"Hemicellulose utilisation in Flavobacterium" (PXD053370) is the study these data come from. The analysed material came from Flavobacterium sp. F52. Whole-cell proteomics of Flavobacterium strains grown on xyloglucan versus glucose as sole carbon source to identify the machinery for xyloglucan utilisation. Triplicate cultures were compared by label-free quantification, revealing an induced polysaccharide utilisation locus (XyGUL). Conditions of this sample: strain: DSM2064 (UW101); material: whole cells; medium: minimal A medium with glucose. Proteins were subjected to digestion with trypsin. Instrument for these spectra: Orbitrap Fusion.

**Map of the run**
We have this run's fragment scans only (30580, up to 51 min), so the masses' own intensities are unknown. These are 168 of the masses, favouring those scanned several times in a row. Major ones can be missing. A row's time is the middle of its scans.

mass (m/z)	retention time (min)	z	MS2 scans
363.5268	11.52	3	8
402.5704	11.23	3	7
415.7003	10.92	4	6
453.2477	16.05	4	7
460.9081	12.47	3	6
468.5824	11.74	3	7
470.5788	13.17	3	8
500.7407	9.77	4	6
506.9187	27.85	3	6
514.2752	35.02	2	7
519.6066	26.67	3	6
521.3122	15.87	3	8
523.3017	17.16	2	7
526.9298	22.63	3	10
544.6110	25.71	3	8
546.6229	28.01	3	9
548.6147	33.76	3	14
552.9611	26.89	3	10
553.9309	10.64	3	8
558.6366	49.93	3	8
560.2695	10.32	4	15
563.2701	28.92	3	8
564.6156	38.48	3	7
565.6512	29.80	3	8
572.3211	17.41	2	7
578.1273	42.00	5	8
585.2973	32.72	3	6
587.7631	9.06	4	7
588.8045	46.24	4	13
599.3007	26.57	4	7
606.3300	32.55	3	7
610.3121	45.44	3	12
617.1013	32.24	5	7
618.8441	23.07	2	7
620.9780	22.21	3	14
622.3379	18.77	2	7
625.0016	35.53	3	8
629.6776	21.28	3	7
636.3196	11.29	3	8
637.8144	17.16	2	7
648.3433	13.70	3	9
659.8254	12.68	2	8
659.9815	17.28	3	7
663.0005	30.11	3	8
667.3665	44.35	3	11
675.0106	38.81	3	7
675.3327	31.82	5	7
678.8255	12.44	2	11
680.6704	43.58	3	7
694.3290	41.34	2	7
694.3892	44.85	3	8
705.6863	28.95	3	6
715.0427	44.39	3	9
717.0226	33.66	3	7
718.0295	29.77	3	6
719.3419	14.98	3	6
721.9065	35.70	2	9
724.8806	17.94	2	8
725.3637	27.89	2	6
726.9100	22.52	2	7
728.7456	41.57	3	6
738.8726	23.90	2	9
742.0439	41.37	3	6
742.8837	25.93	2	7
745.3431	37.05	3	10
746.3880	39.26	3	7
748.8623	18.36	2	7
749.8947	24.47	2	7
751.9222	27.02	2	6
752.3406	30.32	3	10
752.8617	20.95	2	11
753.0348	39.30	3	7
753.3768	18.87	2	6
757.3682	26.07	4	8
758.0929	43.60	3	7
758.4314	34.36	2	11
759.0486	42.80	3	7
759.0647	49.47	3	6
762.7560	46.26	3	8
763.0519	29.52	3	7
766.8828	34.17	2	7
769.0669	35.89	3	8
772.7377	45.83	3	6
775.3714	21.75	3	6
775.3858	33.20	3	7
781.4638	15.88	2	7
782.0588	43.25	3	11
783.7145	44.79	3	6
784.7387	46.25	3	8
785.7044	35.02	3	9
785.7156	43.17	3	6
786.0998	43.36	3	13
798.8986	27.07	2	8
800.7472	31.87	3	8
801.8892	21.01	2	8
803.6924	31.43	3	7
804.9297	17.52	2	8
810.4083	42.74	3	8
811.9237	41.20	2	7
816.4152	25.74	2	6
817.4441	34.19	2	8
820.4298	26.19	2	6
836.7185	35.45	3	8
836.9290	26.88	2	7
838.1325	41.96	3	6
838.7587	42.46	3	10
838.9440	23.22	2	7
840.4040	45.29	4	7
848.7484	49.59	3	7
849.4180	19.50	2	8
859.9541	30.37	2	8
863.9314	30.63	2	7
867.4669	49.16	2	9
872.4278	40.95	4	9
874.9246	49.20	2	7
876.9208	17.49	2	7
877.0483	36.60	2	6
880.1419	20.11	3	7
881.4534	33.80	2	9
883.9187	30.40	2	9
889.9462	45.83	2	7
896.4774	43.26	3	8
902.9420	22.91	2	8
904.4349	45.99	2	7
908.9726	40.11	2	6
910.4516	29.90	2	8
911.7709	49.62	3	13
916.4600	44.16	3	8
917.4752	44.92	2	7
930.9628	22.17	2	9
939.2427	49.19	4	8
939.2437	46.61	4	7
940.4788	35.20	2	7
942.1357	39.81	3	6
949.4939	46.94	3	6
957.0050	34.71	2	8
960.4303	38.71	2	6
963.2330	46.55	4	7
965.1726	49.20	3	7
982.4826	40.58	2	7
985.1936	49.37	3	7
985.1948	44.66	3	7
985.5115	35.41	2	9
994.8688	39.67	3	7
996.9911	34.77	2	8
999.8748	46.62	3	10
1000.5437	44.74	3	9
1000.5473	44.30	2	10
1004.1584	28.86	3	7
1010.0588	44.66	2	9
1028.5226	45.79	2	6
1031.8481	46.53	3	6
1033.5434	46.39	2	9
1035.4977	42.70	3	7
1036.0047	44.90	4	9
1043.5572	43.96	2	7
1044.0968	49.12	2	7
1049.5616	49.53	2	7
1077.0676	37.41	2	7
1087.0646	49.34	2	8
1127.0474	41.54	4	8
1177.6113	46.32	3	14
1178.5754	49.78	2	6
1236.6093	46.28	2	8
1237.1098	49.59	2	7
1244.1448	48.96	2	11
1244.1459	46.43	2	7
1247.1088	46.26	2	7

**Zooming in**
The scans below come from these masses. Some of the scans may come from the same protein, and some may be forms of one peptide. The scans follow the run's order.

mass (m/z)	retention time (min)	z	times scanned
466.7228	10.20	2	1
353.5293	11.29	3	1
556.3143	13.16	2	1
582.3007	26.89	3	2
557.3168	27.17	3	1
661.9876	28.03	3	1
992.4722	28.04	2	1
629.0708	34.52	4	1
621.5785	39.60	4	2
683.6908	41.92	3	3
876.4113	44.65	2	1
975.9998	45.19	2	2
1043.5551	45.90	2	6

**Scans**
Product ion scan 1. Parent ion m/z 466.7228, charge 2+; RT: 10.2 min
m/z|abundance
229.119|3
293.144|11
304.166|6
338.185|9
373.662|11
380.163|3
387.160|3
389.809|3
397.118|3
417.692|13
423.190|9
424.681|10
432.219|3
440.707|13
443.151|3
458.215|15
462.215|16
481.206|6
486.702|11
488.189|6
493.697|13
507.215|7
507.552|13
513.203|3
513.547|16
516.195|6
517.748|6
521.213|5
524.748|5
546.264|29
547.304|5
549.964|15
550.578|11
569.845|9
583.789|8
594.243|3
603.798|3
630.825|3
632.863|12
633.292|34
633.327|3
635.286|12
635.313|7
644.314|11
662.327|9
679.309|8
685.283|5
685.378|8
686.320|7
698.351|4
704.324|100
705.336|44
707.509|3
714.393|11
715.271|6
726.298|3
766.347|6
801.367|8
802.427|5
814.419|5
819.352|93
Labelled peaks:
mz,ion
304.17,y2
432.22,y3
546.26,y4
633.29,y5
704.32,y6
819.35,y7
229.12,b2
686.32,y6-H2O
458.22,parent-NH3++
Candidate: IDASNQER, 99%
From: DUF4254 domain-containing protein (BB050_01565, A0AAC9D1H2, Flavobacterium anhuiense)

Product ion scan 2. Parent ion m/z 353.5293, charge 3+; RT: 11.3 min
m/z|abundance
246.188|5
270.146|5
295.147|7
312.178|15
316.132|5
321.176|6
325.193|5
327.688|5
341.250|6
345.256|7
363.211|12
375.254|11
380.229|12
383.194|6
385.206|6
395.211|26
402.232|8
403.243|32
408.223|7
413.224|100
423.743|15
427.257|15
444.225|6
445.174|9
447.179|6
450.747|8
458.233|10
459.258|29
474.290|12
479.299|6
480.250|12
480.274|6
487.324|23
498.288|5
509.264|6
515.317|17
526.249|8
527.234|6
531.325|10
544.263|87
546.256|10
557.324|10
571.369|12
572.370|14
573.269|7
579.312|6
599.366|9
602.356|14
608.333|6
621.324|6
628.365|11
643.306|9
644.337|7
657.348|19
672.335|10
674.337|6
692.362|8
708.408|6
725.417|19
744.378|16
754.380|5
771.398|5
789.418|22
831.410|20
Labelled peaks:
mz,ion
312.18,y2
413.22,y3
544.26,y4
657.35,y5
744.38,y6
831.41,y7
402.23,b4
515.32,b5
295.15,y2-NH3
395.21,y3-H2O
526.25,y4-H2O
527.23,y4-NH3
385.21,b4-NH3
498.29,b5-NH3
487.32,a5
Candidate: KVSSLMTHR, 99%

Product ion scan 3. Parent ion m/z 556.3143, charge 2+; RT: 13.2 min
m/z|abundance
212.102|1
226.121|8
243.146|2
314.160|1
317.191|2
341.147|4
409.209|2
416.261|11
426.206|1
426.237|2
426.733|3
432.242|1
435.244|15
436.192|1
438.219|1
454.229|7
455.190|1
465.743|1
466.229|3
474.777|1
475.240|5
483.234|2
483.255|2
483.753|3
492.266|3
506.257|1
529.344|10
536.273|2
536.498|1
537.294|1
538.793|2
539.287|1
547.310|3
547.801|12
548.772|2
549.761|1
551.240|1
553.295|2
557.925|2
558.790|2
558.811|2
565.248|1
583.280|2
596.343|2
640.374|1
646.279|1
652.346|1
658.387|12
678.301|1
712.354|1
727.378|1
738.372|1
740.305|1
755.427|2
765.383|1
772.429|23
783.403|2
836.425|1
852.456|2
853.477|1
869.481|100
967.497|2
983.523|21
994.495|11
Labelled peaks:
mz,ion
317.19,y3
416.26,y4
529.34,y5
658.39,y6
772.43,y7
869.48,y8
435.24,y8++
983.52,y9
492.27,y9++
243.15,b2
583.28,b5
640.37,y6-H2O
852.46,y8-NH3
426.24,y8-H2O++
426.73,y8-NH3++
483.75,y9-NH3++
226.12,b2-NH3
547.31,parent-H2O++
547.80,parent-NH3++
212.10,NP internal
341.15,PNE internal
454.23,PNEL internal
455.19,NPNE internal
553.30,PNELV internal
Candidate: KNPNELVAAR, 50%; alternatively KNPNEIVAAR, 50%
Leucine and isoleucine cannot be told apart here.
From: Glutamine--fructose-6-phosphate aminotransferase [isomerizing] (glmS, A0A444VX27, Flavobacterium anhuiense)

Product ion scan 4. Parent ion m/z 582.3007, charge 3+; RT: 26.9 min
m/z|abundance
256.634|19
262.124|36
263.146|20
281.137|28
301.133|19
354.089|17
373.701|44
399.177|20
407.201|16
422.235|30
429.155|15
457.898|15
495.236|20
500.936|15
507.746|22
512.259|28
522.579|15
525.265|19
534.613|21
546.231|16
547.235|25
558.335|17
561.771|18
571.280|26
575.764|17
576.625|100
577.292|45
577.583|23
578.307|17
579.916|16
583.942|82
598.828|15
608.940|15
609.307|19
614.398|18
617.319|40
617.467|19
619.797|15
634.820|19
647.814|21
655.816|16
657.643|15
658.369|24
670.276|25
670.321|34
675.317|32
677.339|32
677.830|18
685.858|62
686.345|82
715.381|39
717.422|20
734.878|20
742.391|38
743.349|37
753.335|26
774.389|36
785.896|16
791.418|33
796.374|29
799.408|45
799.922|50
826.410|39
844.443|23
Labelled peaks:
mz,ion
658.37,y5
715.38,y6
422.24,y7++
617.32,y10++
685.86,y11++
742.39,y12++
799.41,y13++
512.26,b4
256.63,b4++
675.32,b5
774.39,b6
743.35,b12++
826.41,y7-NH3
677.34,y11-NH3++
495.24,b4-NH3
576.63,parent-NH3+++
399.18,NHF internal
Candidate: FNIHYVQQGNHFLK, 99%
From: Tetratricopeptide repeat protein (NU08_2807, A0A444VXD7, Flavobacterium anhuiense)

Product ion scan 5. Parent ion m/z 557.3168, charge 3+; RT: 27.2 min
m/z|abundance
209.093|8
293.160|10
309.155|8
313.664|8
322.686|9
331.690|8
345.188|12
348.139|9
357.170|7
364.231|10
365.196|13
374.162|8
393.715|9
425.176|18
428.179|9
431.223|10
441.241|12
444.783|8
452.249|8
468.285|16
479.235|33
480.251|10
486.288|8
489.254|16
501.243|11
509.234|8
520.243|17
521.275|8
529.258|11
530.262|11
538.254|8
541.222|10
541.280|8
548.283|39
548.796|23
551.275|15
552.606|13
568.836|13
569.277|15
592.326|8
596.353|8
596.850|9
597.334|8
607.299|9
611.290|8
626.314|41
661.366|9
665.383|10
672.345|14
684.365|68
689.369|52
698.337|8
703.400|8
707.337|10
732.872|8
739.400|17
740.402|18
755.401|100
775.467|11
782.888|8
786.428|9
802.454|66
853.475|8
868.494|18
Labelled peaks:
mz,ion
468.29,y4
597.33,y5
684.37,y6
755.40,y7
868.49,y8
596.35,y11++
479.24,b4
689.37,b6
345.19,b6++
802.45,b7
672.35,b6-NH3
425.18,SEAH internal
596.85,y11++ iso1
Candidate: NNLHPIILASEAHLK, 99%

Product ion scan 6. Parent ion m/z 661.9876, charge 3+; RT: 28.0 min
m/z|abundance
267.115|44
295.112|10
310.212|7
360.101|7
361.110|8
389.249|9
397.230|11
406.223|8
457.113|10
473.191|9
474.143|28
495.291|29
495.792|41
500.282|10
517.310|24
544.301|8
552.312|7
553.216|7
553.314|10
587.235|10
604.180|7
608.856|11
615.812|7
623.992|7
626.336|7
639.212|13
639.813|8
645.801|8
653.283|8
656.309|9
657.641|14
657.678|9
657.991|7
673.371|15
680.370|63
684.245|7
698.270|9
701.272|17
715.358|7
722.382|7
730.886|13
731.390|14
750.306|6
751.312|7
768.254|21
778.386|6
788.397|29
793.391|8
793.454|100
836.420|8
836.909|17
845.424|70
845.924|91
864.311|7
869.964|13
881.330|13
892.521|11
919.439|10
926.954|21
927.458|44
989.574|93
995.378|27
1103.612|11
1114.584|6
Labelled peaks:
mz,ion
389.25,y3
517.31,y4
680.37,y5
793.45,y6
397.23,y6++
892.52,y7
989.57,y8
495.29,y8++
1103.61,y9
552.31,y9++
608.86,y10++
673.37,y11++
730.89,y12++
788.40,y13++
845.42,y14++
926.95,y15++
295.11,b2
639.21,b5
768.25,b6
881.33,b7
995.38,b8
500.28,y4-NH3
722.38,y12-NH3++
836.42,y14-H2O++
836.91,y14-NH3++
864.31,b7-NH3
267.12,a2
656.31,parent-NH3+++
310.21,PVL internal
360.10,DDE internal
474.14,NDDE internal
731.39,y12++ iso1
845.92,y14++ iso1
927.46,y15++ iso1
Candidate: MYNDDELNPVLYQNKK, 99%
From: DUF4254 domain-containing protein (BB050_01565, A0AAC9D1H2, Flavobacterium anhuiense)

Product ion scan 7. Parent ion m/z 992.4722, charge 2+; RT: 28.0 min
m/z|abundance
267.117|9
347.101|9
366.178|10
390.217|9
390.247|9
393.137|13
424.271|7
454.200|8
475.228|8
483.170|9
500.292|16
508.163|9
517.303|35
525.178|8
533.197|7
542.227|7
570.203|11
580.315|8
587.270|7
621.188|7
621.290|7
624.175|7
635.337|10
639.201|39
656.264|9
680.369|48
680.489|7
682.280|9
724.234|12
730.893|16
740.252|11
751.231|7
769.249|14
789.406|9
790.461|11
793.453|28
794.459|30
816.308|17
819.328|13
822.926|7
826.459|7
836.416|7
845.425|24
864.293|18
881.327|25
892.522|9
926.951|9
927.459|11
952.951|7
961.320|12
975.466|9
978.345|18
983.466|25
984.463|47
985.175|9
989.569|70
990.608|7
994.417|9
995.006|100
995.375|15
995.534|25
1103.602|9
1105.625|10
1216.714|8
Same neutral mass as scan 6, at another charge and at about the same time. Recurring here: scan 6's y5, y6, y7, y8, y9, y12++, y14++ and y15++.
Labelled peaks:
mz,ion
517.30,y4
680.37,y5
793.45,y6
892.52,y7
989.57,y8
1103.60,y9
1216.71,y10
730.89,y12++
845.43,y14++
926.95,y15++
639.20,b5
881.33,b7
995.38,b8
500.29,y4-NH3
836.42,y14-H2O++
621.19,b5-H2O
751.23,b6-NH3
864.29,b7-NH3
978.35,b8-NH3
267.12,a2
983.47,parent-H2O++
393.14,YND internal
508.16,YNDD internal
927.46,y15++ iso1
Candidate: MYNDDELNPVLYQNKK, 99%
From: DUF4254 domain-containing protein (BB050_01565, A0AAC9D1H2, Flavobacterium anhuiense)

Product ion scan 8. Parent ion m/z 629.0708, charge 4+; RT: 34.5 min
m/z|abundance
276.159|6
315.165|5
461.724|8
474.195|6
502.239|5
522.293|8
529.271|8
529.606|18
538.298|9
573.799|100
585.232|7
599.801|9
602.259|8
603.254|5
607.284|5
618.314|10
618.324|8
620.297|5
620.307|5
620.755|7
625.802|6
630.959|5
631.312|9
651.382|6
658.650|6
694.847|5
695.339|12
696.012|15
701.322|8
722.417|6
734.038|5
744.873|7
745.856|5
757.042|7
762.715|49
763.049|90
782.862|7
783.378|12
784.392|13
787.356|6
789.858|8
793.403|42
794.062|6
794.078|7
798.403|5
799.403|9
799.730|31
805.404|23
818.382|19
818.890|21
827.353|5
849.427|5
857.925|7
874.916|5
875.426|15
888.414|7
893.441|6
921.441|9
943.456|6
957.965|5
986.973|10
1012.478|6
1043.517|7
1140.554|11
Labelled peaks:
mz,ion
276.16,y2
522.29,y4
784.39,y6
921.44,y7
573.80,y9++
631.31,y10++
782.86,y13++
818.38,y14++
874.92,y15++
943.46,y16++
986.97,y17++
1043.52,y18++
696.01,y18+++
762.72,y20+++
805.40,y21+++
315.17,b3
620.30,y5-NH3
618.31,b12-NH3++
763.05,y20+++ iso1
818.89,y14++ iso1
Candidate: VQSILSHLATSDDPKHFDFVEK, 99%

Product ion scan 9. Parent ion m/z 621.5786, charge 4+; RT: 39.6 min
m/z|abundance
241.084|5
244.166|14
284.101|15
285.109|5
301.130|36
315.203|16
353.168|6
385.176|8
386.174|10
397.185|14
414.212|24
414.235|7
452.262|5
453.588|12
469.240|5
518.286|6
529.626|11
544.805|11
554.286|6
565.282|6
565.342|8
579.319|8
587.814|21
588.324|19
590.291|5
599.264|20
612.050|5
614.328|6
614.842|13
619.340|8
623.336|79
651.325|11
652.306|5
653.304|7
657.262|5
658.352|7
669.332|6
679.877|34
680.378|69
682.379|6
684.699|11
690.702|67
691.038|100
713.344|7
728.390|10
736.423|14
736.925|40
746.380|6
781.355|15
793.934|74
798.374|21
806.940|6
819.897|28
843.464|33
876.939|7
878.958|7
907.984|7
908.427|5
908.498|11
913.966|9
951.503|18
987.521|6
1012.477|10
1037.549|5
Labelled peaks:
mz,ion
244.17,y2
315.20,y3
452.26,y4
565.34,y5
587.81,y11++
623.34,y12++
679.88,y13++
453.59,y13+++
736.42,y14++
793.93,y15++
529.63,y15+++
843.46,y16++
907.98,y17++
951.50,y18++
658.35,y19+++
690.70,y20+++
728.39,y21+++
301.13,b2
414.21,b3
669.33,b6
798.37,b7
1012.48,b9
614.33,y12-H2O++
284.10,b2-NH3
397.19,b3-NH3
565.28,b5-NH3
651.33,b6-H2O
652.31,b6-NH3
781.36,b7-NH3
599.26,PASEVD internal
691.04,y20+++ iso1
Candidate: WNIPASEVDLIASHGQTVLHAPK, 99%
From: Anhydro-N-acetylmuramic acid kinase (NU08_4162, A0A444VTG4, Flavobacterium anhuiense)

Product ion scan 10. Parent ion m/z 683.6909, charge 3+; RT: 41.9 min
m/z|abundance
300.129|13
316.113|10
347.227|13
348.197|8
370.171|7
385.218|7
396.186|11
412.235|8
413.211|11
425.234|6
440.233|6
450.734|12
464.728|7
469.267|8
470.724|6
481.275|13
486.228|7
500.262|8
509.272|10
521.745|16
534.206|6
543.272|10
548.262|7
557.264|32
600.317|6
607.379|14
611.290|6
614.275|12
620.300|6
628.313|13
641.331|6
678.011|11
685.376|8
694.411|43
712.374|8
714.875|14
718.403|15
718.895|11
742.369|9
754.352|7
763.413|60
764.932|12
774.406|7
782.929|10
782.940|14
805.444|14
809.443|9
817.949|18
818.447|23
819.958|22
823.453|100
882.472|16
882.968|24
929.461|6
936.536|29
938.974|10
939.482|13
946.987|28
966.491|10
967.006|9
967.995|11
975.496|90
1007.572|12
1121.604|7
Labelled peaks:
mz,ion
347.23,y3
607.38,y5
694.41,y6
823.45,y7
412.24,y7++
936.54,y8
1007.57,y9
1121.60,y10
718.40,y12++
817.95,y14++
882.47,y15++
946.99,y16++
975.50,y17++
614.28,b6
742.37,b7
464.73,b8++
521.75,b9++
557.26,b10++
805.44,y7-H2O
966.49,y17-H2O++
548.26,b10-H2O++
678.01,parent-NH3+++
316.11,GEE internal
500.26,KWNA internal
818.45,y14++ iso1
882.97,y15++ iso1
Candidate: VGEEAQKWNAIESFISLK, 99%

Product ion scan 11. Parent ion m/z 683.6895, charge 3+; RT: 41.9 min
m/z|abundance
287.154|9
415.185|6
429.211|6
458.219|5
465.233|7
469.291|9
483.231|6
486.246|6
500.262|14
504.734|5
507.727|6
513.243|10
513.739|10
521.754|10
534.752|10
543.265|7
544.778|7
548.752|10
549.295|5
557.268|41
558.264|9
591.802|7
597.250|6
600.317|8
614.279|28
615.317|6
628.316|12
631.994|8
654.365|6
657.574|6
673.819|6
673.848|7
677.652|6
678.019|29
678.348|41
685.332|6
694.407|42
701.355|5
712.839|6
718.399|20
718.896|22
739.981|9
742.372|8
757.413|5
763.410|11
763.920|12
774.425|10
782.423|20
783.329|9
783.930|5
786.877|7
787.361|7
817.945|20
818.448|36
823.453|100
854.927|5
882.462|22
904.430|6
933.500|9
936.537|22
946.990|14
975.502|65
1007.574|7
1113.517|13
The same precursor as scan 10 and at about the same time. Recurring here: scan 10's y7, y8, y9, y12++, y14++, y15++, y16++ and y17++.
Labelled peaks:
mz,ion
694.41,y6
823.45,y7
936.54,y8
1007.57,y9
718.40,y12++
782.42,y13++
817.95,y14++
882.46,y15++
946.99,y16++
975.50,y17++
415.19,b4
614.28,b6
742.37,b7
521.75,b9++
1113.52,b10
557.27,b10++
597.25,b6-NH3
513.24,b9-NH3++
548.75,b10-NH3++
712.84,b13-H2O++
786.88,b14-NH3++
678.02,parent-NH3+++
500.26,KWNA internal
678.35,parent-NH3+++ iso1
718.90,y12++ iso1
818.45,y14++ iso1
Candidate: VGEEAQKWNAIESFISLK, 99%

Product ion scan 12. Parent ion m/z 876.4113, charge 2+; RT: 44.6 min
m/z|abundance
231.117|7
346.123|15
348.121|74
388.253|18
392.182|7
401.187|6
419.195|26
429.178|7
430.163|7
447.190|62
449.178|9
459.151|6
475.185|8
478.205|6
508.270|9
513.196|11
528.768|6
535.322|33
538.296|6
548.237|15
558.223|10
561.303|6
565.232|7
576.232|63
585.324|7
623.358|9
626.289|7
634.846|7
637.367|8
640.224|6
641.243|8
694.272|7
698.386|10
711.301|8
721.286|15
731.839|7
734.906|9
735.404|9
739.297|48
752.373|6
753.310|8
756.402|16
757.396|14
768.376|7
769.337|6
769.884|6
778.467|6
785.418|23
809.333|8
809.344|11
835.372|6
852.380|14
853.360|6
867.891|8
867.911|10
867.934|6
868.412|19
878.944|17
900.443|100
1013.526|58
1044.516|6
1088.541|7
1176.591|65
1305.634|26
Labelled peaks:
mz,ion
388.25,y3
535.32,y4
698.39,y5
785.42,y6
900.44,y7
1013.53,y8
1176.59,y9
1305.63,y10
768.38,y12++
348.12,b3
447.19,b4
576.23,b5
739.30,b6
852.38,b7
429.18,b4-H2O
558.22,b5-H2O
721.29,b6-H2O
419.20,a4
548.24,a5
711.30,a6
867.89,parent-NH3++
231.12,MV internal
392.18,VEY internal
475.19,DMVE internal
513.20,DSYF internal
Candidate: TDMVEYIDSYFLQK, 99%
From: DUF4254 domain-containing protein (BB050_01565, A0AAC9D1H2, Flavobacterium anhuiense)

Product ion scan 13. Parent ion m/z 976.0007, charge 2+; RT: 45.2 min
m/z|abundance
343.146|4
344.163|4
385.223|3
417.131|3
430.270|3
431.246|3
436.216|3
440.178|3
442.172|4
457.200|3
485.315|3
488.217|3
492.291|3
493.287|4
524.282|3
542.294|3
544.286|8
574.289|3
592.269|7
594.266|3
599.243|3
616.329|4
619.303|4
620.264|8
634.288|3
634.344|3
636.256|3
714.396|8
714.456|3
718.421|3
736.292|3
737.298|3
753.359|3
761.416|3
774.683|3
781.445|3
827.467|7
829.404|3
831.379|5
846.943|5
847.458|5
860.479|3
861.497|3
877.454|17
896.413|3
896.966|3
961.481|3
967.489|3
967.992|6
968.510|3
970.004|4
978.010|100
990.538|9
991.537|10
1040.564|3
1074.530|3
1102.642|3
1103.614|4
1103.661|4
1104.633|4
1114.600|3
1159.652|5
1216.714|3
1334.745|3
Labelled peaks:
mz,ion
544.29,y4
714.40,y6
877.45,y7
990.54,y8
1103.61,y9
1216.71,y10
457.20,b4
620.26,b5
961.48,b8
1074.53,b9
440.18,b4-NH3
592.27,a5
967.49,parent-NH3++
967.99,parent-NH3++ iso1
991.54,y8 iso1
Candidate: NVENYDLLLYVANWPK, 95%; alternatively NVENYDLILYVANWPK, 5%
Leucine and isoleucine cannot be told apart here.
From: Omega-amidase YafV (NU08_1656, A0A444W100, Flavobacterium anhuiense)

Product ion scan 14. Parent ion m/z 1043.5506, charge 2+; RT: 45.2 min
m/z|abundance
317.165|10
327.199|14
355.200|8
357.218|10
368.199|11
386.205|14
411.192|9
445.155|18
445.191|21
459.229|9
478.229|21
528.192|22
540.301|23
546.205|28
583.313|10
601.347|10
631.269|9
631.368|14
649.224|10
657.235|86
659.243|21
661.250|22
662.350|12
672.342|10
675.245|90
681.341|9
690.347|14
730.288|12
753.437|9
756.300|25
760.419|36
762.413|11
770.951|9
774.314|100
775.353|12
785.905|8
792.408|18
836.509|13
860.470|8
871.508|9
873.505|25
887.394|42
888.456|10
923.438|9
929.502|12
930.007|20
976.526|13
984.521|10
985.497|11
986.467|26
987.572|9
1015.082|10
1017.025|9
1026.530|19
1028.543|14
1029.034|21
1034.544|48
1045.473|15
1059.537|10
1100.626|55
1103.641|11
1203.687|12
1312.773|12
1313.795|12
Labelled peaks:
mz,ion
631.37,y5
760.42,y6
873.51,y7
1100.63,y9
1312.77,y11
770.95,y13++
929.50,y16++
445.16,b4
546.21,b5
675.25,b6
774.31,b7
887.39,b8
986.47,b9
528.19,b5-H2O
657.24,b6-H2O
756.30,b7-H2O
1034.54,parent-H2O++
327.20,LVN internal
445.19,DTEV internal
930.01,y16++ iso1
Candidate: [Delta:H(2)C(2)]-SDTDTEVLVNLIEEVQKK, 90%
From: Glutamine--fructose-6-phosphate aminotransferase [isomerizing] (glmS, A0A444VX27, Flavobacterium anhuiense)

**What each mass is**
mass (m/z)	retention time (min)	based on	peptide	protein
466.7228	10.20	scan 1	IDASNQER	DUF4254 domain-containing protein (A0AAC9D1H2)
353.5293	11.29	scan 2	KVSSLMTHR	-
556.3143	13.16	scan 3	KNPNELVAAR (I or L uncertain)	glmS
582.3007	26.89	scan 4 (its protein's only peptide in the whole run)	FNIHYVQQGNHFLK	Tetratricopeptide repeat protein (A0A444VXD7) (rests on one peptide)
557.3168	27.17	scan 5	NNLHPIILASEAHLK	-
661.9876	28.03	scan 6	MYNDDELNPVLYQNKK	DUF4254 domain-containing protein (A0AAC9D1H2)
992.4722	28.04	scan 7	MYNDDELNPVLYQNKK	DUF4254 domain-containing protein (A0AAC9D1H2)
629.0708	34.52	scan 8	VQSILSHLATSDDPKHFDFVEK	-
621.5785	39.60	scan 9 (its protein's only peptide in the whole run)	WNIPASEVDLIASHGQTVLHAPK	Anhydro-N-acetylmuramic acid kinase (A0A444VTG4) (rests on one peptide)
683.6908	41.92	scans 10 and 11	VGEEAQKWNAIESFISLK	-
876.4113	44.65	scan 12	TDMVEYIDSYFLQK	DUF4254 domain-containing protein (A0AAC9D1H2)
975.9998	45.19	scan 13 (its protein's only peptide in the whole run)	NVENYDLLLYVANWPK	Omega-amidase YafV (A0A444W100) (rests on one peptide)
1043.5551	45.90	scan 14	[Delta:H(2)C(2)]-SDTDTEVLVNLIEEVQKK	glmS

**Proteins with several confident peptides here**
- Scans 1, 6, 7 and 12: 3 peptides of DUF4254 domain-containing protein (BB050_01565, A0AAC9D1H2, Flavobacterium anhuiense). These scans cover residues 74-95 and 186-201 of its 201 residues.
- Scans 3 and 14: 2 peptides of Glutamine--fructose-6-phosphate aminotransferase [isomerizing] (glmS, A0A444VX27, Flavobacterium anhuiense). These scans cover residues 124-141 and 169-178 of its 616 residues.